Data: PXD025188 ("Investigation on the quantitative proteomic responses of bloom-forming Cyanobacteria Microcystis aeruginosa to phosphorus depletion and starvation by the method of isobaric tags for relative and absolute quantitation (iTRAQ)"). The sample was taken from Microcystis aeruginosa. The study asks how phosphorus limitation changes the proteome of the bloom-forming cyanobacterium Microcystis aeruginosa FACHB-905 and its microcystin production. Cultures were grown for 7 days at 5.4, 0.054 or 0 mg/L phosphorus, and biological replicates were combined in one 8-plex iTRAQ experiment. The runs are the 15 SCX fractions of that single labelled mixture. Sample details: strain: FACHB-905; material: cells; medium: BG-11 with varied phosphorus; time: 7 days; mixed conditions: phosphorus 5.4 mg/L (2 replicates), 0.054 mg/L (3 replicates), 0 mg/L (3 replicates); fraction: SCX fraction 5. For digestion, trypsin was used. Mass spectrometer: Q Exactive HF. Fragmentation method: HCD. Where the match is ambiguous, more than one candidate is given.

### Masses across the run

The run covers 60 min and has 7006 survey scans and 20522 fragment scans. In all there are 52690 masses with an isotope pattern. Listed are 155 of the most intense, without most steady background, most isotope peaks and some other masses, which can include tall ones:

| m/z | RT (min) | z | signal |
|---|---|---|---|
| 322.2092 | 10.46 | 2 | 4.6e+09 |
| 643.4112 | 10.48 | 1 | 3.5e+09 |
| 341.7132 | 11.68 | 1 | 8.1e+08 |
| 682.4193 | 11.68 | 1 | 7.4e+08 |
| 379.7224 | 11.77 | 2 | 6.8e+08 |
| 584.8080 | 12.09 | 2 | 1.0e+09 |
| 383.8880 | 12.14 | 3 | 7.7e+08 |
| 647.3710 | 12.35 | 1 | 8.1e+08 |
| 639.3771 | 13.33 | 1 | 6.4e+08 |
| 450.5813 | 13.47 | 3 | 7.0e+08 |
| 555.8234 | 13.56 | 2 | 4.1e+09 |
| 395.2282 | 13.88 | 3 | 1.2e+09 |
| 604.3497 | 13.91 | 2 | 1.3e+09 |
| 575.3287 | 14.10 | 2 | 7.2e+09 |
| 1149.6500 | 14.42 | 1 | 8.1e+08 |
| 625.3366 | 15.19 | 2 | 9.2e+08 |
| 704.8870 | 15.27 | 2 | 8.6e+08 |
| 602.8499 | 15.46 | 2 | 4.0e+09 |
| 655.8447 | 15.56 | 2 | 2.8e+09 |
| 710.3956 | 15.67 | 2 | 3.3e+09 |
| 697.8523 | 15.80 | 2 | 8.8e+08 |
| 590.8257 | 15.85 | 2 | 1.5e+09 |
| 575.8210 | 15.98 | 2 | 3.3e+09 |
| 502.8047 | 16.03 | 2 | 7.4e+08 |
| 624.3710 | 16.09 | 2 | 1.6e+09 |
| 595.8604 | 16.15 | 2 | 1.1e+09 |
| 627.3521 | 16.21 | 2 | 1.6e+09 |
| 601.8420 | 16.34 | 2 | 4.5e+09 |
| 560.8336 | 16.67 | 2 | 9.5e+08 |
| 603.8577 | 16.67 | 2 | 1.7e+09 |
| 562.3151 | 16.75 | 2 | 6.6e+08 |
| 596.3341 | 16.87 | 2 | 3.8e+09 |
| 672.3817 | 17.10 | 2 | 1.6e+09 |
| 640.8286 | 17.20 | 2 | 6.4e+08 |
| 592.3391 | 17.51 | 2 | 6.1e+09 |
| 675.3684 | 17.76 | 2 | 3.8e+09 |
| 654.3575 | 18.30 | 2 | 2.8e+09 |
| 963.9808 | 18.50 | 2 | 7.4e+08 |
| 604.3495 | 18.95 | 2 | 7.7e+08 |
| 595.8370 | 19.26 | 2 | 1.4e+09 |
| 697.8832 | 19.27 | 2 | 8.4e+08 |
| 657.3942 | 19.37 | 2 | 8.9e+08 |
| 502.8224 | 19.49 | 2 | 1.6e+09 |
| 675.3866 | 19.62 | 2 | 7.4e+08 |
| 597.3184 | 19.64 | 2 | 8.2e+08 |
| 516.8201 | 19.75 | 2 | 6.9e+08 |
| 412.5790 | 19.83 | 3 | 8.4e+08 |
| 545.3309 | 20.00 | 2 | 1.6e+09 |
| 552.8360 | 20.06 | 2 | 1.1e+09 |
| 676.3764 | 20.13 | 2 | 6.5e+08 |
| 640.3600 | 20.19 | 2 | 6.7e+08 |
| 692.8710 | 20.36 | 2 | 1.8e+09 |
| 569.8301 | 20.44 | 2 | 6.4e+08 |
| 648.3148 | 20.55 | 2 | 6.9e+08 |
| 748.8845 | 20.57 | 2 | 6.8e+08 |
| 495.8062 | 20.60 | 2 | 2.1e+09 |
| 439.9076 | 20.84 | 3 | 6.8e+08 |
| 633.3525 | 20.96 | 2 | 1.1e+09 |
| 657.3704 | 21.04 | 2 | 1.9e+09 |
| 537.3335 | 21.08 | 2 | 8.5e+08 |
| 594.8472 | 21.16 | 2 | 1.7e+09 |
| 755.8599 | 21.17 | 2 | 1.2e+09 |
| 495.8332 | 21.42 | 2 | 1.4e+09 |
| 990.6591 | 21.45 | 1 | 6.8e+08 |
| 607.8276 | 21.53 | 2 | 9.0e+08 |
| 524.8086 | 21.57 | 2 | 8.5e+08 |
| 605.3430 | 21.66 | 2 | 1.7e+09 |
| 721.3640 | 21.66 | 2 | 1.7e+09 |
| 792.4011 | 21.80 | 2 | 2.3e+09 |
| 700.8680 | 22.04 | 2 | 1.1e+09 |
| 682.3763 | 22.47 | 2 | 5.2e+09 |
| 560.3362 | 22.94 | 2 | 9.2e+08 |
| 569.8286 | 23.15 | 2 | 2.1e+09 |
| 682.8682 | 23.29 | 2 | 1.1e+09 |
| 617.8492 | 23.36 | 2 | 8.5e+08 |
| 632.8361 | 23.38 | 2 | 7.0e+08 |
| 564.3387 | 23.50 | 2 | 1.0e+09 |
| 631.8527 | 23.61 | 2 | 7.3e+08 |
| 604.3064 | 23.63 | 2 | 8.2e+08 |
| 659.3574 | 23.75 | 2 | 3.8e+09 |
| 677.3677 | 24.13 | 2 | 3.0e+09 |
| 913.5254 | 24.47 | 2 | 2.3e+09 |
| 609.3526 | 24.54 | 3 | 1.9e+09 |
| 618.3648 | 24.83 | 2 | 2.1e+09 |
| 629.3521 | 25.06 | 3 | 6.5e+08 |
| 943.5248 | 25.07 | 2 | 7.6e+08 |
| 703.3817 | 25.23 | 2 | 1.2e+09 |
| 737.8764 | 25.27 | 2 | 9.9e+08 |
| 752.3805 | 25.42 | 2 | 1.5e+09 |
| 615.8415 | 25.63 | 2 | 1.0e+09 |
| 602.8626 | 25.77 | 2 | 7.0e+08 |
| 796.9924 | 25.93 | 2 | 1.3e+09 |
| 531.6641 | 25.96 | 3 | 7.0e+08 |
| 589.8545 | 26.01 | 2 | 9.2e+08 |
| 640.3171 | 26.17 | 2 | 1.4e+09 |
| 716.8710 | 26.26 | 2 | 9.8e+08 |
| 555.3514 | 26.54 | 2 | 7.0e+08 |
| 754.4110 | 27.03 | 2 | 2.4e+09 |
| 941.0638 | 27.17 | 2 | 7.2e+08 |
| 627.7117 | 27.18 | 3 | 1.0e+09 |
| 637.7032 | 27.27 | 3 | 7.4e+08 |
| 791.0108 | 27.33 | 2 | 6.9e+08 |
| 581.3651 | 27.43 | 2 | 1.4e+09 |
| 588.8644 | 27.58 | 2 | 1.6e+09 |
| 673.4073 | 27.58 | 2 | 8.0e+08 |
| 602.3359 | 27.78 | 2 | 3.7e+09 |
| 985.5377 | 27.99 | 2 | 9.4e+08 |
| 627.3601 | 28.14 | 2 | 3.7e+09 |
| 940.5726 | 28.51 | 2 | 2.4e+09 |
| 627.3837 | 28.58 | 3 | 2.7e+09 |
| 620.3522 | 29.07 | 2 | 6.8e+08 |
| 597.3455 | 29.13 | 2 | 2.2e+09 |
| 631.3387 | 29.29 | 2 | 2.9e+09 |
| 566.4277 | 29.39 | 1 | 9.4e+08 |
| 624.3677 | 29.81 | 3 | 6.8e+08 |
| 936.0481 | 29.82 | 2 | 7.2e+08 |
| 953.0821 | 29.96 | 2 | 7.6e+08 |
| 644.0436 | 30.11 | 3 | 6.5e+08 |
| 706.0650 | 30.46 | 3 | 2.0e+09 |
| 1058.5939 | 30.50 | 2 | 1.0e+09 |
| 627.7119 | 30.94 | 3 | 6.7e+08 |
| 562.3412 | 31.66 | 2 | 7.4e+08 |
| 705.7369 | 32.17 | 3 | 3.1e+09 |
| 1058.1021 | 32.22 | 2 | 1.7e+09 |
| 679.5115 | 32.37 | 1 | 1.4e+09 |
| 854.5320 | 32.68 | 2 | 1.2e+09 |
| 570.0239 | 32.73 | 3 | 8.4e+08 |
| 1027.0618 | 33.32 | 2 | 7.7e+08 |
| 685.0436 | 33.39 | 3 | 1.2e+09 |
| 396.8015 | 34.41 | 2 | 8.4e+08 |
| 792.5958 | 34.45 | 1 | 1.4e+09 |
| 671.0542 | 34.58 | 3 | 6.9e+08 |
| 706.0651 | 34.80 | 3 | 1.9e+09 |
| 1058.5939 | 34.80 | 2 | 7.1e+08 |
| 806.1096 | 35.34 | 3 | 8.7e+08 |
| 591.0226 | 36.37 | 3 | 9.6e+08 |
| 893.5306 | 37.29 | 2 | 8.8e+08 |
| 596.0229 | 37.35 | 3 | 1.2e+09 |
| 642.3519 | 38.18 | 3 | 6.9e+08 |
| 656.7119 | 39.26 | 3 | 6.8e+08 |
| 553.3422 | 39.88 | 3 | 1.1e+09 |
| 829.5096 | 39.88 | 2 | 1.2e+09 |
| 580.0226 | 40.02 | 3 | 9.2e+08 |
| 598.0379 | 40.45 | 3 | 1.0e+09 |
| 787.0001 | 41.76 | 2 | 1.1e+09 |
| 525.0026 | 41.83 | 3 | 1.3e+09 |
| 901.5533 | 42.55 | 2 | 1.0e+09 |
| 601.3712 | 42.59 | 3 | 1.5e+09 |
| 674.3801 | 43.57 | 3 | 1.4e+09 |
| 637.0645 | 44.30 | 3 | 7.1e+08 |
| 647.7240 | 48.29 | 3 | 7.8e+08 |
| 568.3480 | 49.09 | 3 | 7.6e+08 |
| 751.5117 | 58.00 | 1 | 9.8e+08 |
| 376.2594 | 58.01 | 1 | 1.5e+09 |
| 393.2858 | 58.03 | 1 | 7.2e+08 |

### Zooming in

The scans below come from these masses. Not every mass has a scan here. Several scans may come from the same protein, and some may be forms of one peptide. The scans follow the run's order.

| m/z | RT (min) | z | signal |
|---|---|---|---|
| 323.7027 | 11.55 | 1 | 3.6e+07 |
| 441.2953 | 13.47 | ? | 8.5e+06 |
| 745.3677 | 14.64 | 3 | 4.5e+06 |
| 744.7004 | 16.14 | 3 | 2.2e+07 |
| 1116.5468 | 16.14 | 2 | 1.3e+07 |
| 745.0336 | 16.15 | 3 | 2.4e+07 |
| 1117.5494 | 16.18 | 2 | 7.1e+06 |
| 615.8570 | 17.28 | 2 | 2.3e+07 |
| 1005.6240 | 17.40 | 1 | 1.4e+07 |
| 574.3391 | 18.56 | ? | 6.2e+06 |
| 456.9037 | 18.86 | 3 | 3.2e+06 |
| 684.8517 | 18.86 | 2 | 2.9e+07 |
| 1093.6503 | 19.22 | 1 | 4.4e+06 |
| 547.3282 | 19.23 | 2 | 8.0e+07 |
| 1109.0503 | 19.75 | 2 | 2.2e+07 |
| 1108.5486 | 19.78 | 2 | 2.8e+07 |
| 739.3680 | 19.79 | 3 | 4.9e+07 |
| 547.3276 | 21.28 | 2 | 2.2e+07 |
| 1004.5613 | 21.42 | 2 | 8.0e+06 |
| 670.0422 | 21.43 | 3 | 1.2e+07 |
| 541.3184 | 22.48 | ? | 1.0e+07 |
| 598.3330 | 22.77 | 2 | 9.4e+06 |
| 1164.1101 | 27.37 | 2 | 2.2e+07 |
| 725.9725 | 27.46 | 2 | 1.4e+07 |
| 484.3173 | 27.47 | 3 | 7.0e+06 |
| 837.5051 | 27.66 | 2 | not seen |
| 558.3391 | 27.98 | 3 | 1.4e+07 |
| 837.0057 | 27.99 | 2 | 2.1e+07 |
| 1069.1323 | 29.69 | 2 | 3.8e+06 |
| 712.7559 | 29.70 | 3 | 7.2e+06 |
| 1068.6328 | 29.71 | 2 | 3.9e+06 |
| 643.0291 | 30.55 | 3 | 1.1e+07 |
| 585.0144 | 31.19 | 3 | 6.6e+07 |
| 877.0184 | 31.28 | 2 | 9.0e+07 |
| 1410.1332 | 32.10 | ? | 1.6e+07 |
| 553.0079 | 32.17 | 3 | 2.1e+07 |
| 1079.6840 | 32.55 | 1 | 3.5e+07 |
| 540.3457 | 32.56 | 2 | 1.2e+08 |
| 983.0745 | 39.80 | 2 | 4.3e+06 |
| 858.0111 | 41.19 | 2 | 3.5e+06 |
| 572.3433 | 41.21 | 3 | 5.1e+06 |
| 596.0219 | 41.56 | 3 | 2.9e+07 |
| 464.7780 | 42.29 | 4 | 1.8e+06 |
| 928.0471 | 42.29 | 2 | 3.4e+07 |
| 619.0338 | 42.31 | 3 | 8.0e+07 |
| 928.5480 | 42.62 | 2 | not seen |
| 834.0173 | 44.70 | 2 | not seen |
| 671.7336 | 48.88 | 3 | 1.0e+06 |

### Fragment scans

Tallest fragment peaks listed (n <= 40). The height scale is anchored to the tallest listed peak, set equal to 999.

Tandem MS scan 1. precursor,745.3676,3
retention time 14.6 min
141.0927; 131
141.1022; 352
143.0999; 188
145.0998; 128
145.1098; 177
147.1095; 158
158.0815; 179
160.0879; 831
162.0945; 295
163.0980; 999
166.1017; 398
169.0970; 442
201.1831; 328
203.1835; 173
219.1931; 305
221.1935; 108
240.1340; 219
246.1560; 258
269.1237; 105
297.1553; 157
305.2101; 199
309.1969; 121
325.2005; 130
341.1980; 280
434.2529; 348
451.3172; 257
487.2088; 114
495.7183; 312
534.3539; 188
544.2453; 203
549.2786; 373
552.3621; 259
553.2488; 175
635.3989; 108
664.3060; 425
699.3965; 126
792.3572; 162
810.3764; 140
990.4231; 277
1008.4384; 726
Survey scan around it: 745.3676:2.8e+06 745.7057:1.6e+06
Ions assigned: 1008.44: b6, 664.31: b3, 549.28: b2, 434.25: b1, 341.20: y3-H2O^2, 990.42: b6-H2O, 552.36: y2, 451.32: y1, 240.13: PAA internal, 305.21: intact tag, 534.35: y2-H2O, 792.36: b4, 297.16: PAAG internal, 699.40: y3, 635.40: y3-CH4SO
Ranking: {"(itraq8)-EDDQTDPAAGASAM(ox)TK(itraq8) at M+2": 0.99}
Protein: Periplasmic binding protein (MAE_32490, B0JLP7)

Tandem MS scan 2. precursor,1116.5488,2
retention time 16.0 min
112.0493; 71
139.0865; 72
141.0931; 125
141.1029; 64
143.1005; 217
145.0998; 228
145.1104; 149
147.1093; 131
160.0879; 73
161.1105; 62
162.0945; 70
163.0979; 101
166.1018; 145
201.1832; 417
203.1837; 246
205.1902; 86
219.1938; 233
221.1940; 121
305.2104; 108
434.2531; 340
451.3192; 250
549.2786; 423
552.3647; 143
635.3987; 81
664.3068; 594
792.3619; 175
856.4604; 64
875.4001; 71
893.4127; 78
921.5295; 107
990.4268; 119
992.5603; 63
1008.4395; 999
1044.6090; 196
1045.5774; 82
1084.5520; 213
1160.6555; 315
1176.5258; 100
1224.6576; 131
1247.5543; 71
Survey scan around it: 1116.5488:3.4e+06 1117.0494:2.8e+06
Ions assigned: 1008.44: b6, 664.31: b3, 549.28: b2, 434.25: b1, 1160.66: y10-CH4SO, 451.32: y1, 1084.55: precursor-CH4SO^2, 792.36: b4, 552.36: y2, 1224.66: y10, 990.43: b6-H2O, 305.21: intact tag, 921.53: y7-CH4SO, 1176.53: b8, 635.40: y3-CH4SO, 893.41: b5, 1247.55: b9, 875.40: b5-H2O, 992.56: y8-CH4SO
Ranking: {"(itraq8)-EDDQTDPAAGASAM(ox)TK(itraq8)": 0.99}
Protein: Periplasmic binding protein (MAE_32490, B0JLP7)

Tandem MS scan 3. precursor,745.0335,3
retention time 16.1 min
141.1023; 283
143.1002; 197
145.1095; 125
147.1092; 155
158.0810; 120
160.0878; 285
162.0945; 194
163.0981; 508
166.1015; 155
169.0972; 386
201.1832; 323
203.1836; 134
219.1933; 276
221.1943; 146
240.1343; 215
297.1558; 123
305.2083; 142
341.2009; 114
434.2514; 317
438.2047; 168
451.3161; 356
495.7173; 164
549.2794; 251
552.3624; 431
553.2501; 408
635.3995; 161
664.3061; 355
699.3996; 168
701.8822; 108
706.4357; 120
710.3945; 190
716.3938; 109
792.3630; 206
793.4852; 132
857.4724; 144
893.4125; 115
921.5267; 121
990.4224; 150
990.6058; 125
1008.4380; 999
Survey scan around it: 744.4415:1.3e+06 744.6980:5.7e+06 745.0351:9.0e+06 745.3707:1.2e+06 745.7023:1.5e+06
Ions assigned: 1008.44: b6, 552.36: y2, 451.32: y1, 664.31: b3, 434.25: b1, 549.28: b2, 240.13: PAA internal, 792.36: b4, 699.40: y3, 635.40: y3-CH4SO, 990.42: b6-H2O, 857.47: y5, 297.16: PAAG internal, 921.53: y7-CH4SO, 706.44: y4-CH4SO, 893.41: b5, 341.20: y3-H2O^2
Ranking: {"(itraq8)-EDDQTDPAAGASAM(ox)TK(itraq8) at M+1": 0.99}
Protein: Periplasmic binding protein (MAE_32490, B0JLP7)

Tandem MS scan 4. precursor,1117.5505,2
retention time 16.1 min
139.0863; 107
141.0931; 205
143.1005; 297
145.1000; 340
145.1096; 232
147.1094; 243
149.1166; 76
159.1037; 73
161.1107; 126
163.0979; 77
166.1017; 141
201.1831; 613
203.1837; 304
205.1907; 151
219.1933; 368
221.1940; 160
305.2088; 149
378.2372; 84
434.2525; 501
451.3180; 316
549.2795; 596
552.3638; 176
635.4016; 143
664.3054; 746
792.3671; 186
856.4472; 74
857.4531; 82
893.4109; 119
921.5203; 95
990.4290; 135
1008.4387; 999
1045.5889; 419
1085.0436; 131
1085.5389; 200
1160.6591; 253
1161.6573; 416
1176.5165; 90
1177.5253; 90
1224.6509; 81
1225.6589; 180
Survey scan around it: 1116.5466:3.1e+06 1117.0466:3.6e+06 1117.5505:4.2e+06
Ions assigned: 1008.44: b6, 664.31: b3, 549.28: b2, 434.25: b1, 1161.66: y10-CH4SO+i, 451.32: y1, 1160.66: y10-CH4SO, 792.37: b4, 1225.66: y10+i, 552.36: y2, 305.21: intact tag, 635.40: y3-CH4SO, 990.43: b6-H2O, 893.41: b5, 921.52: y7-CH4SO, 1177.53: b8+i, 1176.52: b8, 1224.65: y10
Ranking: {"(itraq8)-EDDQTDPAAGASAM(ox)TK(itraq8) at M+2": 0.99}
Protein: Periplasmic binding protein (MAE_32490, B0JLP7)

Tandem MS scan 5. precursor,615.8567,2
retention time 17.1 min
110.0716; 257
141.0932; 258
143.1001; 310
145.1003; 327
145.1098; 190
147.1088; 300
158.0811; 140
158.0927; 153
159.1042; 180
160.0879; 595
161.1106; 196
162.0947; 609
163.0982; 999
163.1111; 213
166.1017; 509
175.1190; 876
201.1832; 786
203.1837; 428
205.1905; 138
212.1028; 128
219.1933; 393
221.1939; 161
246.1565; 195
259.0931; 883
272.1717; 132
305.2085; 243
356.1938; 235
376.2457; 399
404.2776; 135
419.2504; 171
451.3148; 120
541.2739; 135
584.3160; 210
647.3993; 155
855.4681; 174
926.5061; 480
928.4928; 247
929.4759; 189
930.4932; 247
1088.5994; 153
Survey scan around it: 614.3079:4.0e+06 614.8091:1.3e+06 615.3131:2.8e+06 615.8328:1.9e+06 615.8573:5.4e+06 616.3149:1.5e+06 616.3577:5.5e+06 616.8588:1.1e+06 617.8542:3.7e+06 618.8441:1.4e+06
Ions assigned: 175.12: y1, 376.25: b1, 356.19: y3-NH3, 584.32: y5, 855.47: y8, 647.40: b4, 158.09: y1-NH3
Ranking: {"(itraq8)-ASLAPNPTR": 0.90}
Protein: Transport permease protein (MAE_21960, B0JG13)

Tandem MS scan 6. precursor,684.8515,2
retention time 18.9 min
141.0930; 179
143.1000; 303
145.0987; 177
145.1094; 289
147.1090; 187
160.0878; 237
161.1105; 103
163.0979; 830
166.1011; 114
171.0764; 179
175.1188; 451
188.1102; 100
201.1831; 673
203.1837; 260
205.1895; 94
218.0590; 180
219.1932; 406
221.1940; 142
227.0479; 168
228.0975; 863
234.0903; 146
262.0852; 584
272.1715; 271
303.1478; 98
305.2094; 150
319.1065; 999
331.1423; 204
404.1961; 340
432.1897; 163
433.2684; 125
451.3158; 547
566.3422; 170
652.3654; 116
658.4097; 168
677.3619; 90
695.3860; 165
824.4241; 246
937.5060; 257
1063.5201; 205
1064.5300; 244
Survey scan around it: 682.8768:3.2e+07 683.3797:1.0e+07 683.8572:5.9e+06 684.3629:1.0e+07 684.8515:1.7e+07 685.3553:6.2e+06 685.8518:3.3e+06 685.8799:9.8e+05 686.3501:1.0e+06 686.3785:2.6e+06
Ions assigned: 319.11: b3, 262.09: b2, 451.32: y1, 404.20: a4, 937.51: y5, 824.42: y4, 331.14: C(cam)GI internal, 566.34: y2, 695.39: y3, 432.19: b4, 305.21: intact tag, 234.09: a2
Ranking: {"TC(cam)GIIEEDK(itraq8)": 0.99}
Protein: Aldehyde-alcohol dehydrogenase (MAE_49340, B0JW13)

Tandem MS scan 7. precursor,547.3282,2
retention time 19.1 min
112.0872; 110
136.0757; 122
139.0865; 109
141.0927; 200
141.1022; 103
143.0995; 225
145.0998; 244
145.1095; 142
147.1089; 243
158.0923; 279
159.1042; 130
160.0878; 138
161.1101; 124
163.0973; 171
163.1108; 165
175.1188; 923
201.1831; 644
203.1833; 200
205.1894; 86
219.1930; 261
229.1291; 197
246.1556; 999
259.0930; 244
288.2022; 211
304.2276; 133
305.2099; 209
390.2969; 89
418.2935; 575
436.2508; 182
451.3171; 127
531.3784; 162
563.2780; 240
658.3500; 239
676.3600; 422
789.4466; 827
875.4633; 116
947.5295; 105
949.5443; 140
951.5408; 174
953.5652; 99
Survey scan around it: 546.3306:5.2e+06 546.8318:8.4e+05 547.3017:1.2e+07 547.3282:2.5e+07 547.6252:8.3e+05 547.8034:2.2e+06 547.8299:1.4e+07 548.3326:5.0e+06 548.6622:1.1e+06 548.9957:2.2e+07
Ions assigned: 246.16: y2, 175.12: y1, 418.29: b1, 676.36: y6, 158.09: y1-NH3, 563.28: y5, 658.35: y6-H2O, 305.21: intact tag, 229.13: y2-NH3, 531.38: b2, 112.09: imm(R-NH3), 390.30: a1
Ranking: {"(itraq8)-LITSEAR": 0.95}
Protein: Uncharacterized protein (MAE_18630, B0JWK5)

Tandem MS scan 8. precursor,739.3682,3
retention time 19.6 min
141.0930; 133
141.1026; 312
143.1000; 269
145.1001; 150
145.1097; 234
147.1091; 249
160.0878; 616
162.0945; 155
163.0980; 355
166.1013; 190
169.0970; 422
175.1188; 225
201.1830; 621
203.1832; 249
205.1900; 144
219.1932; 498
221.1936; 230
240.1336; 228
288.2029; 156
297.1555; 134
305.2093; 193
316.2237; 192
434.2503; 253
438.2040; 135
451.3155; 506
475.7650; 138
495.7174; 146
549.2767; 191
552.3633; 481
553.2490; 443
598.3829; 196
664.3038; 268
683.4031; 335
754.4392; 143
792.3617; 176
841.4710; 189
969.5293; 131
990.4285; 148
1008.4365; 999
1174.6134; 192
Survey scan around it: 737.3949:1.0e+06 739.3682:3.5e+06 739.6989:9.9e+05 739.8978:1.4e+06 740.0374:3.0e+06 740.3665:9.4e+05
Relative to scan 2, this peptide measures about 16.00 Da lighter. Shared peaks include scan 2's b1, b2, b3, b4, b6, y1 and y2.
Ions assigned: 1008.44: b6, 451.32: y1, 552.36: y2, 683.40: y3, 664.30: b3, 434.25: b1, 240.13: PAA internal, 305.21: intact tag, 549.28: b2, 841.47: y5, 792.36: b4, 990.43: b6-H2O, 754.44: y4, 297.16: PAAG internal, 969.53: y7
Ranking: {"(itraq8)-EDDQTDPAAGASAMTK(itraq8)": 0.99}
Protein: Periplasmic binding protein (MAE_32490, B0JLP7)

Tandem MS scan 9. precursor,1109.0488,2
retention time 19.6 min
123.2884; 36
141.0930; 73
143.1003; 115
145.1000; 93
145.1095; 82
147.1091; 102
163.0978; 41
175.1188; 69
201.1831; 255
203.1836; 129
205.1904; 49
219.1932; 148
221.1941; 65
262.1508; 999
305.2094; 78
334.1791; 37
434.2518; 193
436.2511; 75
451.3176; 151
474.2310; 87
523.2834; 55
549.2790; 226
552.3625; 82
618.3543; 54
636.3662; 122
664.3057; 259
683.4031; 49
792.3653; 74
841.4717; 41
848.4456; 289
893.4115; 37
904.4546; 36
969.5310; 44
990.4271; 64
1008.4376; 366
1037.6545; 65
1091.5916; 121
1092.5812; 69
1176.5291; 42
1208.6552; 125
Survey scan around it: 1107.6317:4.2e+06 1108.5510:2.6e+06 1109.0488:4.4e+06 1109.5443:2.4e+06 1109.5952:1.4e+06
Ions assigned: 1008.44: b6, 664.31: b3, 549.28: b2, 434.25: b1, 451.32: y1, 1208.66: y10, 552.36: y2, 305.21: intact tag, 792.37: b4, 990.43: b6-H2O, 683.40: y3, 969.53: y7, 1176.53: b8, 841.47: y5, 893.41: b5
Ranking: {"(itraq8)-EDDQTDPAAGASAMTK(itraq8) at M+1": 0.99}
Protein: Periplasmic binding protein (MAE_32490, B0JLP7)

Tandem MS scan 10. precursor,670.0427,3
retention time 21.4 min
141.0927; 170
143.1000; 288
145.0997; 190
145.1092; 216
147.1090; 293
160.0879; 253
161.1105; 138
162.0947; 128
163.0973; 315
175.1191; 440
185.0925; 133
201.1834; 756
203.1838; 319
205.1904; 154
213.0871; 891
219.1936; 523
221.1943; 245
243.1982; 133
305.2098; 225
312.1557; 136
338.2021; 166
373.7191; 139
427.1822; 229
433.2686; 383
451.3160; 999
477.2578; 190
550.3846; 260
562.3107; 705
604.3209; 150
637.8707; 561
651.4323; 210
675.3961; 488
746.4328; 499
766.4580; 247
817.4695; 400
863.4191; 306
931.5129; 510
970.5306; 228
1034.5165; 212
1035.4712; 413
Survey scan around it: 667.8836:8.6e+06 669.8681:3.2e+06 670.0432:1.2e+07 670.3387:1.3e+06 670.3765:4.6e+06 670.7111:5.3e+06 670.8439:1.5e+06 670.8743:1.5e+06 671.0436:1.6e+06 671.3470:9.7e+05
Ions assigned: 451.32: y1, 562.31: b2, 931.51: b6, 746.43: b4, 675.40: b3, 817.47: b5, 433.27: b1, 550.38: y2, 766.46: y4, 427.18: PDVD internal, 305.21: intact tag, 651.43: y3, 312.16: PDV internal
Ranking: {"(itraq8)-QEIAANPDVDTVK(itraq8)": 0.99}
Protein: Uncharacterized protein (MAE_18630, B0JWK5)

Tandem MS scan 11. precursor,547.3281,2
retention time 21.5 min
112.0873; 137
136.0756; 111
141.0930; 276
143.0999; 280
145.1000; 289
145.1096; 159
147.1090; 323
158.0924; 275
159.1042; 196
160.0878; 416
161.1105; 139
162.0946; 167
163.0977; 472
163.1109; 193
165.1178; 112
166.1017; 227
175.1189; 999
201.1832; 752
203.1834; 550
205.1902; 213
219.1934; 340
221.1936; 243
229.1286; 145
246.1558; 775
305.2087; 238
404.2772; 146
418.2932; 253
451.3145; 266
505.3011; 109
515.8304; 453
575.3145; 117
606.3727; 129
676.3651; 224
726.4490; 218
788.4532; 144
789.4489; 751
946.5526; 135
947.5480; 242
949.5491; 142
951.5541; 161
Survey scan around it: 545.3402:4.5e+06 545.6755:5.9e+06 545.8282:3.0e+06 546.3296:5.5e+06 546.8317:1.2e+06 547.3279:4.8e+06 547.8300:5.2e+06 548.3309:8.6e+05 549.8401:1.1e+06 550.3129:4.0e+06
The same precursor as scan 7, but 2 min later. Recurring here: scan 7's b1, y1, y2 and y6.
Ions assigned: 175.12: y1, 246.16: y2, 158.09: y1-NH3, 418.29: b1, 676.37: y6, 229.13: y2-NH3, 112.09: imm(R-NH3)
Ranking: {"(itraq8)-LITSEAR": 0.80}
Protein: Uncharacterized protein (MAE_18630, B0JWK5), if the peptide is right

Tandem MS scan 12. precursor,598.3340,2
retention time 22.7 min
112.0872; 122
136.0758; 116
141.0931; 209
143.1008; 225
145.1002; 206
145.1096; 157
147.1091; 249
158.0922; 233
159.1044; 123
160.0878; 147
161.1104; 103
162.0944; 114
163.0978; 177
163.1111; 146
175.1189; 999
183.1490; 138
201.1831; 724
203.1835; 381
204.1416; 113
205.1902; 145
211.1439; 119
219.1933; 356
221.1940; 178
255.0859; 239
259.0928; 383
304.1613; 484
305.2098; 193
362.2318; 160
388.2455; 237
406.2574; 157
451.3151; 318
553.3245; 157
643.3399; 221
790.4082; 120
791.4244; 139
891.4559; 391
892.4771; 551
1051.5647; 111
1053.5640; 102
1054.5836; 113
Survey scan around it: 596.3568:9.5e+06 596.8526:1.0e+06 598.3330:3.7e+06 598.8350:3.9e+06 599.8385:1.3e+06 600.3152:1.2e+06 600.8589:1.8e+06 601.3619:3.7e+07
Ions assigned: 175.12: y1, 304.16: y2, 158.09: y1-NH3, 643.34: y5, 305.21: intact tag, 406.26: b1, 553.32: b2, 112.09: imm(R-NH3), 790.41: y6
Ranking: {"(itraq8)-TFPLEER": 0.50}
Protein: Molybdopterin binding oxidoreductase (MAE_22550, B0JG72), if the peptide is right

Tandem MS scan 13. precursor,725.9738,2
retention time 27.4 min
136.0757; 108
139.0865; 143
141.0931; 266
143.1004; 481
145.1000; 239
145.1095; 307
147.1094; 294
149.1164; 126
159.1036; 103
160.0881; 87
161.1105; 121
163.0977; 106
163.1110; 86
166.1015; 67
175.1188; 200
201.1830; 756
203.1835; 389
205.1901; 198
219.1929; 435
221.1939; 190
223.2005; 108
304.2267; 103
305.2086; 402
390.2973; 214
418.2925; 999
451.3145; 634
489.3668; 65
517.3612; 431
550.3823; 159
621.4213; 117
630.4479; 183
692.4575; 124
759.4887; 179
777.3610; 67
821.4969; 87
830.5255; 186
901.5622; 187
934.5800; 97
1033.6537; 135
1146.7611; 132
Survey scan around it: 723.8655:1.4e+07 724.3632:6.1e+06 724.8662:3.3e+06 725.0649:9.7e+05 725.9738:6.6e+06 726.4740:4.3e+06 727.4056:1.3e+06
Ions assigned: 418.29: b1, 451.31: y1, 517.36: b2, 305.21: intact tag, 390.30: a1, 901.56: b6, 830.53: b5, 630.45: b3, 759.49: b4, 550.38: y2, 1033.65: y7, 692.46: y4, 621.42: y3, 934.58: y6, 821.50: y5, 489.37: a2
Ranking: {"(itraq8)-IVLEAAVK(itraq8)": 0.99}
Protein: Aldehyde-alcohol dehydrogenase (MAE_49340, B0JW13)

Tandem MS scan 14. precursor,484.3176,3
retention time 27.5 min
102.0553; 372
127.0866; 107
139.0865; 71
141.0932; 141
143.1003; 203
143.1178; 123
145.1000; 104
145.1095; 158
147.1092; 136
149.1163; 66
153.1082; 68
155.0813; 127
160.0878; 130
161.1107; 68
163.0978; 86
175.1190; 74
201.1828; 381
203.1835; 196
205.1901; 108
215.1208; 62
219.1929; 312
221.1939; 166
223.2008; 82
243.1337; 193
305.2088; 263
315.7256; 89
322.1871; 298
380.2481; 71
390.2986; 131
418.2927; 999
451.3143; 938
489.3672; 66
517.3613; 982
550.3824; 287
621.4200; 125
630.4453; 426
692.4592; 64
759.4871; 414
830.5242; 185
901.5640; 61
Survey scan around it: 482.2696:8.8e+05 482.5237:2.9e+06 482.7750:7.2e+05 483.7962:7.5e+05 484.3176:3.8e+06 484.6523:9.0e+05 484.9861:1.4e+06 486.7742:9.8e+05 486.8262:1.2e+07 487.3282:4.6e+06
Same neutral mass as scan 13, in a different charge state and at about the same time. The peaks in common include scan 13's b3, b4, b5, b6, y1, y2, y3 and y4.
Ions assigned: 418.29: b1, 517.36: b2, 451.31: y1, 630.45: b3, 759.49: b4, 102.06: imm(E), 550.38: y2, 305.21: intact tag, 243.13: LE internal, 830.52: b5, 390.30: a1, 621.42: y3, 489.37: a2, 692.46: y4, 901.56: b6
Ranking: {"(itraq8)-IVLEAAVK(itraq8)": 0.99}
Protein: Aldehyde-alcohol dehydrogenase (MAE_49340, B0JW13)

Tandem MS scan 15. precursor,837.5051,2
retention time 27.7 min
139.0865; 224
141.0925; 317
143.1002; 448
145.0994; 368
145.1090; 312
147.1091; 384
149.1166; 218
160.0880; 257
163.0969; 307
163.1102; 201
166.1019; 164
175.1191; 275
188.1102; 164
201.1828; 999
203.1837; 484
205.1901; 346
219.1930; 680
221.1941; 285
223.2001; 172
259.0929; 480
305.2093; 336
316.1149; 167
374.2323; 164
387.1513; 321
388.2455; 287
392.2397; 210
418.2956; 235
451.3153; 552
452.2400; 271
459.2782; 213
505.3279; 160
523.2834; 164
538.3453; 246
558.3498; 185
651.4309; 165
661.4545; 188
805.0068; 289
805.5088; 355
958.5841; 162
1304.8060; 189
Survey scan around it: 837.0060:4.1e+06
Ions assigned: 451.32: y1, 805.51: precursor-CH4SO^2+i, 305.21: intact tag, 805.01: precursor-CH4SO^2, 452.24: b1, 538.35: y2, 558.35: b3-CH4SO, 651.43: y3, 523.28: b2, 958.58: b7-CH4SO
Ranking: {"(itraq8)-M(ox)AVSSIILSK(itraq8) at M+1": 0.55}
Protein: Aldehyde-alcohol dehydrogenase (MAE_49340, B0JW13), if the peptide is right

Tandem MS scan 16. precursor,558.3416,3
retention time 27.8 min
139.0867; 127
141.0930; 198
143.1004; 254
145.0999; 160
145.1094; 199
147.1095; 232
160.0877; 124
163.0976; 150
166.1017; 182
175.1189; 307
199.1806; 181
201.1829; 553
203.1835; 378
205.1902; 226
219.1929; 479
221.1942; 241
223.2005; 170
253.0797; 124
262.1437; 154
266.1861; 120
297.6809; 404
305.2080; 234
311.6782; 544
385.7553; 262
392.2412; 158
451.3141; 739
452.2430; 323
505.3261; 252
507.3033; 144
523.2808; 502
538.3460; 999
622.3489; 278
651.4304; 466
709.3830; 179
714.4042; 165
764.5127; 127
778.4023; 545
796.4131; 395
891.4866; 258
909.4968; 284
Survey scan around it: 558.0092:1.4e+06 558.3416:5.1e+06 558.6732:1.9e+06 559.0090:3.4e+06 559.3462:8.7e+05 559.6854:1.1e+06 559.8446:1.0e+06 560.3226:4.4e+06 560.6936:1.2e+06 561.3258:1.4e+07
Ions assigned: 538.35: y2, 451.31: y1, 778.40: b5-H2O, 523.28: b2, 651.43: y3, 796.41: b5, 452.24: b1, 909.50: b6, 622.35: b3, 891.49: b6-H2O, 305.21: intact tag, 709.38: b4, 764.51: y4
Ranking: {"(itraq8)-M(ox)AVSSIILSK(itraq8)": 0.99}
Protein: Aldehyde-alcohol dehydrogenase (MAE_49340, B0JW13)

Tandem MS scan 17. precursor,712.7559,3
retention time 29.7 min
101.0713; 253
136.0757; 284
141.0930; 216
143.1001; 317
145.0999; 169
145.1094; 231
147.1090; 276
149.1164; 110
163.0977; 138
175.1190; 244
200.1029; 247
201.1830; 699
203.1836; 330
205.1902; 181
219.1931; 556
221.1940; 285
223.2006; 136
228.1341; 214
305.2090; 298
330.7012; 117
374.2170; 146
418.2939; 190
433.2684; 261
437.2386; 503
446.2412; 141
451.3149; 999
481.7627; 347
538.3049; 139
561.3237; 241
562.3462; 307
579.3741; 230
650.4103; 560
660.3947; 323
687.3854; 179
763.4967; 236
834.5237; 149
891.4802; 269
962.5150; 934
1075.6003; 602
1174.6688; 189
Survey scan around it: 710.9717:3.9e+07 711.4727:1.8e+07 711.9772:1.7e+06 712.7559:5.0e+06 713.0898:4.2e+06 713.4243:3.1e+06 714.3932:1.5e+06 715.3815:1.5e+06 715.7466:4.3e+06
Ions assigned: 451.31: y1, 962.52: b7, 1075.60: b8, 650.41: y3, 660.39: b3, 562.35: y2-NH3, 305.21: intact tag, 891.48: b6, 433.27: b1, 101.07: imm(Q), 200.10: QA internal, 561.32: b2, 763.50: y4, 579.37: y2, 228.13: QV internal, 1174.67: b9, 834.52: y5
Ranking: {"(itraq8)-QQVSSGALVQAIAQK(itraq8)": 0.99}
Protein: 4-diphosphocytidyl-2-C-methyl-D-erythritol kinase (ispE, B0JNB0)

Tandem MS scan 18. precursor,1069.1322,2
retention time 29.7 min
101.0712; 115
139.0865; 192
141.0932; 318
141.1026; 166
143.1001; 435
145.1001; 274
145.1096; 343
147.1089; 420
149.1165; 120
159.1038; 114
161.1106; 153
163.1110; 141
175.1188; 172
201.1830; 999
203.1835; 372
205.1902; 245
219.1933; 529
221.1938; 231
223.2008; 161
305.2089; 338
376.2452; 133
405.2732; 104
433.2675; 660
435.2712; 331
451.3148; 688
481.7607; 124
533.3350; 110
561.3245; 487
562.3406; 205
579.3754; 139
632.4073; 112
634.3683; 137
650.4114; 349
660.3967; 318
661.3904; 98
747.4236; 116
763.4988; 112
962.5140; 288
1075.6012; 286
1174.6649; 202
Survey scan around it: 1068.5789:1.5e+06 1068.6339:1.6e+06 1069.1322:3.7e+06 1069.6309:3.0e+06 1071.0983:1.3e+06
Ions assigned: 451.31: y1, 433.27: b1, 561.32: b2, 650.41: y3, 305.21: intact tag, 660.40: b3, 962.51: b7, 1075.60: b8, 562.34: y2-NH3, 1174.66: b9, 579.38: y2, 747.42: b4, 101.07: imm(Q), 632.41: a3, 763.50: y4, 533.34: a2, 405.27: a1
Ranking: {"(itraq8)-QQVSSGALVQAIAQK(itraq8) at M+1": 0.99}
Protein: 4-diphosphocytidyl-2-C-methyl-D-erythritol kinase (ispE, B0JNB0)

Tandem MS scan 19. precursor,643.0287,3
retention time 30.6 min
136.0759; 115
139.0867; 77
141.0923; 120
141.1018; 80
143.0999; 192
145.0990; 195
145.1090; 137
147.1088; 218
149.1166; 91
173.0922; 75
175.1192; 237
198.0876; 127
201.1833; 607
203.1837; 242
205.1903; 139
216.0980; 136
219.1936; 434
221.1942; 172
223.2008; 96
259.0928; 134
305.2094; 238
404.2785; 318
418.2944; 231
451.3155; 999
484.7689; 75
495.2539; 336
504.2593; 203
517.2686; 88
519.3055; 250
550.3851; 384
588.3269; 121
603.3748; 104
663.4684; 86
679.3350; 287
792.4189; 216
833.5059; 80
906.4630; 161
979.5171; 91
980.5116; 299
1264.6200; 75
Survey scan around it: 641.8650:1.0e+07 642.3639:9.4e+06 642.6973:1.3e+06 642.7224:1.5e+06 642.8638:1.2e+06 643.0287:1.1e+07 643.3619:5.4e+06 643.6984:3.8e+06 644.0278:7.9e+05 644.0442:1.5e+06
Ions assigned: 451.32: y1, 550.39: y2, 404.28: b1, 679.34: b3, 519.31: b2, 305.21: intact tag, 792.42: b4, 906.46: b5, 663.47: y3, 1264.62: b9
Ranking: {"(itraq8)-VDC(cam)LNTAADLVK(itraq8)": 0.99}
Protein: Uncharacterized protein (MAE_18630, B0JWK5)

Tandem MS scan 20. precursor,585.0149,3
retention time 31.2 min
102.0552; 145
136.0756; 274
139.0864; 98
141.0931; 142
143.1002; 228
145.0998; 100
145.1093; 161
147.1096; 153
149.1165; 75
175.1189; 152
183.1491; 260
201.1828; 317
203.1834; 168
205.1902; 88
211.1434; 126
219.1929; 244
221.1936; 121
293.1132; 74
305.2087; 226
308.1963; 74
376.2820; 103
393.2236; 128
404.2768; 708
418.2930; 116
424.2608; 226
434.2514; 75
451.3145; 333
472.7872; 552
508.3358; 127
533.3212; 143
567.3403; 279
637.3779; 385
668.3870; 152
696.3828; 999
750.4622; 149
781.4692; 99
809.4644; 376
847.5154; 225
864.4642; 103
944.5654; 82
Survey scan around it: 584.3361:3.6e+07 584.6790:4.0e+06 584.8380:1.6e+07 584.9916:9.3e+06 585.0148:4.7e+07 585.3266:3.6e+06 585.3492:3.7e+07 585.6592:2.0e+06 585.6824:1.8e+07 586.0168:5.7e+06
Ions assigned: 696.38: b3, 404.28: b1, 472.79: y6^2, 637.38: y3, 809.46: b4, 451.31: y1, 567.34: b2, 136.08: imm(Y), 183.15: LP-CO internal, 424.26: y5^2, 305.21: intact tag, 847.52: y5, 668.39: a3, 750.46: y4, 102.06: imm(E), 211.14: LP internal, 376.28: a1, 781.47: a4, 944.57: y6, 293.11: YE internal, 308.20: LPP internal
Ranking: {"(itraq8)-VYELPPLGEK(itraq8)": 0.99}
Protein: Aldehyde-alcohol dehydrogenase (MAE_49340, B0JW13)

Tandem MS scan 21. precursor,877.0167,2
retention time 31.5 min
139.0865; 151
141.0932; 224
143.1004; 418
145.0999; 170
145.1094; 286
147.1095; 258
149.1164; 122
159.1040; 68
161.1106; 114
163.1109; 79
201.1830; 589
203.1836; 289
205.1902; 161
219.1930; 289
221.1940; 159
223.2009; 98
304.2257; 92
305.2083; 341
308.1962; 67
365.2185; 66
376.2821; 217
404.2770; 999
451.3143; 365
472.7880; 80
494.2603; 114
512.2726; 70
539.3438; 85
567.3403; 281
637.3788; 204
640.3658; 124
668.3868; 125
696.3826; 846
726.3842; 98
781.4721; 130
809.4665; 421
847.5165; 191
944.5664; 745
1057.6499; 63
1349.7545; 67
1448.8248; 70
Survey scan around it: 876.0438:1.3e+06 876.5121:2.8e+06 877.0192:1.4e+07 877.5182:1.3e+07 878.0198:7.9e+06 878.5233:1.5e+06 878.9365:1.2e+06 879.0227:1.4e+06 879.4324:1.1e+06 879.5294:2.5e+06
The same neutral mass as scan 20, in a different charge state and at about the same time. The peaks in common include that scan's b2, b3, b4, y1, y3, y5, y6 and y6^2.
Ions assigned: 404.28: b1, 696.38: b3, 944.57: y6, 809.47: b4, 451.31: y1, 305.21: intact tag, 567.34: b2, 376.28: a1, 637.38: y3, 847.52: y5, 781.47: a4, 668.39: a3, 494.26: PPLGE internal, 539.34: a2, 472.79: y6^2, 1349.75: y9, 308.20: LPP internal, 365.22: PPLG internal, 1057.65: y7
Ranking: {"(itraq8)-VYELPPLGEK(itraq8)": 0.99}
Protein: Aldehyde-alcohol dehydrogenase (MAE_49340, B0JW13)

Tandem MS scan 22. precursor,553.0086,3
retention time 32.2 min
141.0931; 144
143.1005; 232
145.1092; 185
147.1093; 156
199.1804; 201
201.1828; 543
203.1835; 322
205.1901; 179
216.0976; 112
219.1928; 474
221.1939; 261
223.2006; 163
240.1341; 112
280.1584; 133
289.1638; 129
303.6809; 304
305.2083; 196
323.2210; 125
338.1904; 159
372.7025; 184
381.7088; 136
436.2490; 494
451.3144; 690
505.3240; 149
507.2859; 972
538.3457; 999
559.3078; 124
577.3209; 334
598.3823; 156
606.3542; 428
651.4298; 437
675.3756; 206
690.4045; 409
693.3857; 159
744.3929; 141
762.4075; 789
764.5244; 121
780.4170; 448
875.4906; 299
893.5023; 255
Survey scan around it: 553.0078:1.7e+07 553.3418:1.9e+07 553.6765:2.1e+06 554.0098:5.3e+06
Relative to scan 16, this peptide measures about 16.00 Da lighter. Recurring here: that scan's y1, y2 and y3. Moved by the same mass: scan 16's b1 to 436.25, b2 to 507.29, b3 to 606.35, b4 to 693.39, b5 to 780.42.
Ions assigned: 538.35: y2, 507.29: b2, 762.41: b5-H2O, 451.31: y1, 436.25: b1, 780.42: b5, 651.43: y3, 606.35: b3, 875.49: b6-H2O, 893.50: b6, 675.38: b4-H2O, 305.21: intact tag, 693.39: b4
Ranking: {"(itraq8)-MAVSSIILSK(itraq8)": 0.99}
Protein: Aldehyde-alcohol dehydrogenase (MAE_49340, B0JW13)

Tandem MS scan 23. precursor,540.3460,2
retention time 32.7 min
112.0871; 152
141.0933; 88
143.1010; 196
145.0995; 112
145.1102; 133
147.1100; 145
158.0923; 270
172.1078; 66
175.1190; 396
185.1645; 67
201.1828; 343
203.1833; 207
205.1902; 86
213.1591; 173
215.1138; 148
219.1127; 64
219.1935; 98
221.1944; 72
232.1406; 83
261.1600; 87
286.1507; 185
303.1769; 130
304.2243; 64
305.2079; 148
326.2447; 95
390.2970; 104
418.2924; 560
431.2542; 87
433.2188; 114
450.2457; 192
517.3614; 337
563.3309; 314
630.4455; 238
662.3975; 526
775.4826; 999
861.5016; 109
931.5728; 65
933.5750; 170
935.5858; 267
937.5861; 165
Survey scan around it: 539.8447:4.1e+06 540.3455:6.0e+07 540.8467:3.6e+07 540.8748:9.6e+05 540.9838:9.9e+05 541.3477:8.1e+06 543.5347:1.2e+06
Ions assigned: 418.29: b1, 662.40: y6, 175.12: y1, 517.36: b2, 563.33: y5, 158.09: y1-NH3, 630.45: b3, 450.25: y4, 286.15: y3-NH3, 213.16: VL internal, 112.09: imm(R-NH3), 215.11: y2-NH3, 303.18: y3, 433.22: y4-NH3, 390.30: a1, 261.16: LF internal, 232.14: y2, 185.16: VL-CO internal, 219.11: FA internal
Ranking: {"(itraq8)-LVLFAGR": 0.99}
Protein: Aldehyde-alcohol dehydrogenase (MAE_49340, B0JW13)

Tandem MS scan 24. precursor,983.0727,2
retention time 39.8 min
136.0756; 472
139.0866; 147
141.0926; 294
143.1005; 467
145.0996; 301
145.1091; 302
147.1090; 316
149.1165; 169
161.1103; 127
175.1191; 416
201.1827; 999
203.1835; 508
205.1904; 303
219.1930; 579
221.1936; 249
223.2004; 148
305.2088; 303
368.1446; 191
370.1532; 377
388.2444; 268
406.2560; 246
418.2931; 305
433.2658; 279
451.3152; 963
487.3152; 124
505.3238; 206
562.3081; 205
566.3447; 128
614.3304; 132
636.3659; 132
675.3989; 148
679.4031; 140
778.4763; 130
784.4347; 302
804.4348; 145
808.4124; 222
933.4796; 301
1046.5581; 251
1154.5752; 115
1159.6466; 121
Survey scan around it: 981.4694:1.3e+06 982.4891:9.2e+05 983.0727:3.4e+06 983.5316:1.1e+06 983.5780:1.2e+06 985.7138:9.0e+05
Ions assigned: 451.32: y1, 305.21: intact tag, 933.48: b5, 433.27: b1, 1046.56: b6, 562.31: b2, 675.40: b3, 804.43: b4, 1159.65: b7
Ranking: {"(itraq8)-QELEELIQQVK(itraq8)": 0.99}
Protein: Aldehyde-alcohol dehydrogenase (MAE_49340, B0JW13)

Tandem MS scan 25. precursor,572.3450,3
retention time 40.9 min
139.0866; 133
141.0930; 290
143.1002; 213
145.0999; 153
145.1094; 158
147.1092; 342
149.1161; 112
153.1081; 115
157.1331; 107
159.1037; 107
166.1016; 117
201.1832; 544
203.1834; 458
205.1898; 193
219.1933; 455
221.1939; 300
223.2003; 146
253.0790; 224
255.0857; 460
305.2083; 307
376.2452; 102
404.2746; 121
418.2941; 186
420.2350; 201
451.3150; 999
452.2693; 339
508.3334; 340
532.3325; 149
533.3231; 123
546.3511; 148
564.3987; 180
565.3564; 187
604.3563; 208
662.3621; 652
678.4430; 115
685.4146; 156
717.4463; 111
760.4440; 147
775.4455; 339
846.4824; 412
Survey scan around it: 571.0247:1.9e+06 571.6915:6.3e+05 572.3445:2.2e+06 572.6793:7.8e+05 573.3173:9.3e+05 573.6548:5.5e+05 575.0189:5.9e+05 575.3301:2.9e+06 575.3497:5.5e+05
Ions assigned: 451.32: y1, 662.36: b3, 846.48: b5, 775.45: b4, 305.21: intact tag, 420.24: b1, 685.41: y3, 533.32: b2
Ranking: {"(itraq8)-DLELAIASFK(itraq8)": 0.99}
Protein: Putative 8-amino-7-oxononanoate synthase (bioF, B0JQZ0)

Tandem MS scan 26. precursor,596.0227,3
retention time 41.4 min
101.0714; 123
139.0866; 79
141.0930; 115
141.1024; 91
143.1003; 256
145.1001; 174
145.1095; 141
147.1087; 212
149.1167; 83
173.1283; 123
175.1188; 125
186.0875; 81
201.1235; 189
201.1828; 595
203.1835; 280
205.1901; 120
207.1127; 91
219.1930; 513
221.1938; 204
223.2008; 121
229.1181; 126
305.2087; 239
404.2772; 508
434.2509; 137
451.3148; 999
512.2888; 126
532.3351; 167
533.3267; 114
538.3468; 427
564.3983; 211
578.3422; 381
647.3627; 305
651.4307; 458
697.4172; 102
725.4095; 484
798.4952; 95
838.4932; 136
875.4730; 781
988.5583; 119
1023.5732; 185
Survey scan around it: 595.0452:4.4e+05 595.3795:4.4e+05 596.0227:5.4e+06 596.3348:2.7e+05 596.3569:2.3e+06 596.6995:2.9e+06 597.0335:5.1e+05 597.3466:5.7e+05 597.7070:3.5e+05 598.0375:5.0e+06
Ions assigned: 451.31: y1, 875.47: b5, 404.28: b1, 651.43: y3, 647.36: b3, 305.21: intact tag, 564.40: y2, 532.34: b2, 101.07: imm(Q), 988.56: b6, 798.50: y4
Ranking: {"(itraq8)-VQDLDIFSLK(itraq8)": 0.99}
Protein: Hydroxylamine reductase (hcp, B0JIR2)

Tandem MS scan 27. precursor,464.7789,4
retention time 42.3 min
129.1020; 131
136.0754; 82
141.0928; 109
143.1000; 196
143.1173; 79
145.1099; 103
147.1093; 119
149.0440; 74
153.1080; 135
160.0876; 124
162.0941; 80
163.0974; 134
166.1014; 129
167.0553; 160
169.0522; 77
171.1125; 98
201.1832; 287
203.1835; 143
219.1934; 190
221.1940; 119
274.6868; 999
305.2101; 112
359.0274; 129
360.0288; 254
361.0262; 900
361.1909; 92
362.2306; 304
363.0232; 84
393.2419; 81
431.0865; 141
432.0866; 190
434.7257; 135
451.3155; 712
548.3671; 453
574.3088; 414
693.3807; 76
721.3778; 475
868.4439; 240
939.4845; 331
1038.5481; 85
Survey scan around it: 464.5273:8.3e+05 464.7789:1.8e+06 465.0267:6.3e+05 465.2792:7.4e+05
Ions assigned: 274.69: y2^2, 451.32: y1, 721.38: b4, 548.37: y2, 574.31: b3, 939.48: b6, 362.23: b1, 868.44: b5, 305.21: intact tag, 171.11: AV internal, 1038.55: b7, 143.12: AV-CO internal, 693.38: a4
Ranking: {"(itraq8)-GPDFFAVLGVPK(itraq8) at M+1": 0.99}
Protein: Putative restriction endonuclease domain-containing protein (MAE_32780, B0JLS6)

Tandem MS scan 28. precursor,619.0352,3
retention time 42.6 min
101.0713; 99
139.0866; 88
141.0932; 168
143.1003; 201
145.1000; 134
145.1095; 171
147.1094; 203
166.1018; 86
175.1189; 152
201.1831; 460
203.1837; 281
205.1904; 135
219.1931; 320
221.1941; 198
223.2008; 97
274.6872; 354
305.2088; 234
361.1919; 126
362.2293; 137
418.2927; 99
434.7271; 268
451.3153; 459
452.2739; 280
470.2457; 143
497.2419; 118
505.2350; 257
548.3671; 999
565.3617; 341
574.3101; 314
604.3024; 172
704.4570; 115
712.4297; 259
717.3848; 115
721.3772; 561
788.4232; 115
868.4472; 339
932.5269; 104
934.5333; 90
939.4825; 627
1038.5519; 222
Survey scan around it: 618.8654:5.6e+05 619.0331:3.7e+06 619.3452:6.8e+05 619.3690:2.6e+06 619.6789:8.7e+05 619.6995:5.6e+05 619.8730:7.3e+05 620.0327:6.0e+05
Ions assigned: 548.37: y2, 939.48: b6, 721.38: b4, 451.32: y1, 274.69: y2^2, 868.45: b5, 574.31: b3, 305.21: intact tag, 1038.55: b7, 362.23: b1, 704.46: y4
Ranking: {"(itraq8)-GPDFFAVLGVPK(itraq8)": 0.99}
Protein: Putative restriction endonuclease domain-containing protein (MAE_32780, B0JLS6)

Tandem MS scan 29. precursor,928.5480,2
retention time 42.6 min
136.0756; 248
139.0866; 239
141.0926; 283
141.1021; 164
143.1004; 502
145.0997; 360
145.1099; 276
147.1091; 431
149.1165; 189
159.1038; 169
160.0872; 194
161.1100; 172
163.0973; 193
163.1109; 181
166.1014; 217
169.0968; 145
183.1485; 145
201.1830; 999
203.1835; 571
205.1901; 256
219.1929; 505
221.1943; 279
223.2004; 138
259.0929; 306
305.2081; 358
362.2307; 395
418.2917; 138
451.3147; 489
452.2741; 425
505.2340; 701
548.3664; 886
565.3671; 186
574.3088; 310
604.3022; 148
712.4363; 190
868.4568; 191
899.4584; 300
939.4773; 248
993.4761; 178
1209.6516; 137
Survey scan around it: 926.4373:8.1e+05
Ions assigned: 548.37: y2, 451.31: y1, 362.23: b1, 305.21: intact tag, 574.31: b3, 939.48: b6
Ranking: {"(itraq8)-GPDFFAVLGVPK(itraq8) at M+1": 0.99}
Protein: Putative restriction endonuclease domain-containing protein (MAE_32780, B0JLS6)

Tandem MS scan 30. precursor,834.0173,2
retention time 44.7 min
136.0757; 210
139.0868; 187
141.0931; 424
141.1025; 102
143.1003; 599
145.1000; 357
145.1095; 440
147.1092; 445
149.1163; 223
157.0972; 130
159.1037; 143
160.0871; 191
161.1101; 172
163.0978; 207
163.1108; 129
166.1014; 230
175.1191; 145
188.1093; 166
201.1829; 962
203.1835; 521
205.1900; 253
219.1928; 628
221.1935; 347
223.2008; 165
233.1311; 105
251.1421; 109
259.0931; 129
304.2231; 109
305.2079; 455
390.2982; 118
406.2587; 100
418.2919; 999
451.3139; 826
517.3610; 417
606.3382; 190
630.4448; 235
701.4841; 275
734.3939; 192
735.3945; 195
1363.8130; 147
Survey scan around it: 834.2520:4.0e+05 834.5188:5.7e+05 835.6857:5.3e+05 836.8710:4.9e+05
Ions assigned: 418.29: b1, 451.31: y1, 305.21: intact tag, 517.36: b2, 701.48: b4, 630.44: b3, 390.30: a1
Ranking: {"(itraq8)-LVLAIEC(cam)LK(itraq8)": 0.99}
Protein: Aldehyde-alcohol dehydrogenase (MAE_49340, B0JW13)

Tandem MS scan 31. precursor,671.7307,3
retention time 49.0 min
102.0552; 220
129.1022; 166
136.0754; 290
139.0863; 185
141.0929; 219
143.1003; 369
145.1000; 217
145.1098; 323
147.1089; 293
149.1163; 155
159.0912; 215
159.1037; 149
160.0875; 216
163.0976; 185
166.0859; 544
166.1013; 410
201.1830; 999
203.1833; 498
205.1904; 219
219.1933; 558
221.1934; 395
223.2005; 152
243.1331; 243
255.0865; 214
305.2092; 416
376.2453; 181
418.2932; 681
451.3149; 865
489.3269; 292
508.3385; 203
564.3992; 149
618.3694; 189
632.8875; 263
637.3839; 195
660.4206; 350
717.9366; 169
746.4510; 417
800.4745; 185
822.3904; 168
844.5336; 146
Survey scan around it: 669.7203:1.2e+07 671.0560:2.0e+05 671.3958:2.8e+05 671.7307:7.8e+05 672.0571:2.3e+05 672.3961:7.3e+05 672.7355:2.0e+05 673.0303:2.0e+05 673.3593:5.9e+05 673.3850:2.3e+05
Ions assigned: 418.29: b1, 166.09: y1, 746.45: b9^2, 305.21: intact tag, 489.33: b2, 632.89: b6^2, 102.06: imm(E), 618.37: b3, 717.94: b8^2
Ranking: {"(itraq8)-LAEVDK(itraq8)VAGVIGSF": 0.99}
Protein: Periplasmic binding protein (MAE_32490, B0JLP7)

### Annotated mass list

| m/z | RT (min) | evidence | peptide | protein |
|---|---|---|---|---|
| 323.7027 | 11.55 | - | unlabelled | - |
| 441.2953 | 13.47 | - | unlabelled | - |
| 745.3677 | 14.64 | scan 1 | (itraq8)-EDDQTDPAAGASAM(ox)TK(itraq8) at M+2 | Periplasmic binding protein (B0JLP7) |
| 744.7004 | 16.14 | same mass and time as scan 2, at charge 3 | (itraq8)-EDDQTDPAAGASAM(ox)TK(itraq8) | Periplasmic binding protein (B0JLP7) |
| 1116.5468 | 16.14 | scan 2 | (itraq8)-EDDQTDPAAGASAM(ox)TK(itraq8) | Periplasmic binding protein (B0JLP7) |
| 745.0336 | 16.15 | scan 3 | (itraq8)-EDDQTDPAAGASAM(ox)TK(itraq8) at M+1 | Periplasmic binding protein (B0JLP7) |
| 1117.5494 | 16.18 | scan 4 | (itraq8)-EDDQTDPAAGASAM(ox)TK(itraq8) at M+2 | Periplasmic binding protein (B0JLP7) |
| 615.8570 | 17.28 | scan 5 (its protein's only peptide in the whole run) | (itraq8)-ASLAPNPTR | Transport permease protein (B0JG13) (rests on one peptide) |
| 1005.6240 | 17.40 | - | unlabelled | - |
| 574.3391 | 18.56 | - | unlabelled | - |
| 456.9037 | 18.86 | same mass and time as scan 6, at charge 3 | TC(cam)GIIEEDK(itraq8) | Aldehyde-alcohol dehydrogenase (B0JW13) |
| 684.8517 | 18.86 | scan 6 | TC(cam)GIIEEDK(itraq8) | Aldehyde-alcohol dehydrogenase (B0JW13) |
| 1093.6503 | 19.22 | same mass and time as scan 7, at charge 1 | (itraq8)-LITSEAR | Uncharacterized protein (B0JWK5) |
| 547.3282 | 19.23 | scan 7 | (itraq8)-LITSEAR | Uncharacterized protein (B0JWK5) |
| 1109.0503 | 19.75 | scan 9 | (itraq8)-EDDQTDPAAGASAMTK(itraq8) at M+1 | Periplasmic binding protein (B0JLP7) |
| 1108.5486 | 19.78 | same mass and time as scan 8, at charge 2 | (itraq8)-EDDQTDPAAGASAMTK(itraq8) | Periplasmic binding protein (B0JLP7) |
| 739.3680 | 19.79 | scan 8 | (itraq8)-EDDQTDPAAGASAMTK(itraq8) | Periplasmic binding protein (B0JLP7) |
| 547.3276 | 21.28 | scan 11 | (itraq8)-LITSEAR (uncertain) | Uncharacterized protein (B0JWK5), if the peptide is right |
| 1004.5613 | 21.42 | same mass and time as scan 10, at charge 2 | (itraq8)-QEIAANPDVDTVK(itraq8) | Uncharacterized protein (B0JWK5) |
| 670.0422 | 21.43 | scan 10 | (itraq8)-QEIAANPDVDTVK(itraq8) | Uncharacterized protein (B0JWK5) |
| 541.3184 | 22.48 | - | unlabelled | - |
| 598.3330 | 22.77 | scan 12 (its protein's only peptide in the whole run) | (itraq8)-TFPLEER (uncertain) | Molybdopterin binding oxidoreductase (B0JG72), if the peptide is right (rests on one peptide) |
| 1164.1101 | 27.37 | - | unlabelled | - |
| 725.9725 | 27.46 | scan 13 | (itraq8)-IVLEAAVK(itraq8) | Aldehyde-alcohol dehydrogenase (B0JW13) |
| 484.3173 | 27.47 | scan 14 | (itraq8)-IVLEAAVK(itraq8) | Aldehyde-alcohol dehydrogenase (B0JW13) |
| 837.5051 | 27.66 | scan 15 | (itraq8)-M(ox)AVSSIILSK(itraq8) at M+1 (uncertain) | Aldehyde-alcohol dehydrogenase (B0JW13), if the peptide is right |
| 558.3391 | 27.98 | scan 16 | (itraq8)-M(ox)AVSSIILSK(itraq8) | Aldehyde-alcohol dehydrogenase (B0JW13) |
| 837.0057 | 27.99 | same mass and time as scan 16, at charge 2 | (itraq8)-M(ox)AVSSIILSK(itraq8) | Aldehyde-alcohol dehydrogenase (B0JW13) |
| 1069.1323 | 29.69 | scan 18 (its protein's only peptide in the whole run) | (itraq8)-QQVSSGALVQAIAQK(itraq8) at M+1 | ispE (rests on one peptide) |
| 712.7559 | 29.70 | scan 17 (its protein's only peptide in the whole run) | (itraq8)-QQVSSGALVQAIAQK(itraq8) | ispE (rests on one peptide) |
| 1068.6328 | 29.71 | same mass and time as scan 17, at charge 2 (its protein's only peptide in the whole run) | (itraq8)-QQVSSGALVQAIAQK(itraq8) | ispE (rests on one peptide) |
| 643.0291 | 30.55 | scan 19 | (itraq8)-VDC(cam)LNTAADLVK(itraq8) | Uncharacterized protein (B0JWK5) |
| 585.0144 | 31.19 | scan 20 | (itraq8)-VYELPPLGEK(itraq8) | Aldehyde-alcohol dehydrogenase (B0JW13) |
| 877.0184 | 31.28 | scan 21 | (itraq8)-VYELPPLGEK(itraq8) | Aldehyde-alcohol dehydrogenase (B0JW13) |
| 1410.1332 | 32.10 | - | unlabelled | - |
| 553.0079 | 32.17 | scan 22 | (itraq8)-MAVSSIILSK(itraq8) | Aldehyde-alcohol dehydrogenase (B0JW13) |
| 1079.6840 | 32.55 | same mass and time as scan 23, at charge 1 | (itraq8)-LVLFAGR | Aldehyde-alcohol dehydrogenase (B0JW13) |
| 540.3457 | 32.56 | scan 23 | (itraq8)-LVLFAGR | Aldehyde-alcohol dehydrogenase (B0JW13) |
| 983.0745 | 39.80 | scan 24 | (itraq8)-QELEELIQQVK(itraq8) | Aldehyde-alcohol dehydrogenase (B0JW13) |
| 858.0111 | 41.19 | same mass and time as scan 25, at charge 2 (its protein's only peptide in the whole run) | (itraq8)-DLELAIASFK(itraq8) | bioF (rests on one peptide) |
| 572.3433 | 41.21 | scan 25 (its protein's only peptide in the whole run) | (itraq8)-DLELAIASFK(itraq8) | bioF (rests on one peptide) |
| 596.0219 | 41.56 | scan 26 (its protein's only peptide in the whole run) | (itraq8)-VQDLDIFSLK(itraq8) | hcp (rests on one peptide) |
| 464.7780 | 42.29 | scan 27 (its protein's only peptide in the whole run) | (itraq8)-GPDFFAVLGVPK(itraq8) at M+1 | Putative restriction endonuclease domain-containing protein (B0JLS6) (rests on one peptide) |
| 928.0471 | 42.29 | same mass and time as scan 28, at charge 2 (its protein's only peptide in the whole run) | (itraq8)-GPDFFAVLGVPK(itraq8) | Putative restriction endonuclease domain-containing protein (B0JLS6) (rests on one peptide) |
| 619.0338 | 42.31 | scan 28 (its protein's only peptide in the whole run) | (itraq8)-GPDFFAVLGVPK(itraq8) | Putative restriction endonuclease domain-containing protein (B0JLS6) (rests on one peptide) |
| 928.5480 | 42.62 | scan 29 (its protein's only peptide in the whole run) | (itraq8)-GPDFFAVLGVPK(itraq8) at M+1 | Putative restriction endonuclease domain-containing protein (B0JLS6) (rests on one peptide) |
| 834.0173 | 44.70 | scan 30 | (itraq8)-LVLAIEC(cam)LK(itraq8) | Aldehyde-alcohol dehydrogenase (B0JW13) |
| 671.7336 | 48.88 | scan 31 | (itraq8)-LAEVDK(itraq8)VAGVIGSF | Periplasmic binding protein (B0JLP7) |

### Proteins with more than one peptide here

- Scans 1, 2, 3, 4, 8, 9 and 31: 2 peptides of Periplasmic binding protein (MAE_32490, B0JLP7). These scans cover residues 94-123 of its 434 residues.
- Scans 6, 13, 14, 16, 20, 21, 22, 23, 24 and 30: 7 peptides of Aldehyde-alcohol dehydrogenase (MAE_49340, B0JW13). These scans cover residues 7-17, 85-93, 152-159, 229-238, 359-365, 577-586 and 793-801 of its 888 residues. Scan 15 may belong here too.
- Scans 7, 10 and 19: 3 peptides of Uncharacterized protein (MAE_18630, B0JWK5). These scans cover residues 213-232 and 264-275 of its 349 residues. Scan 11 may belong here too.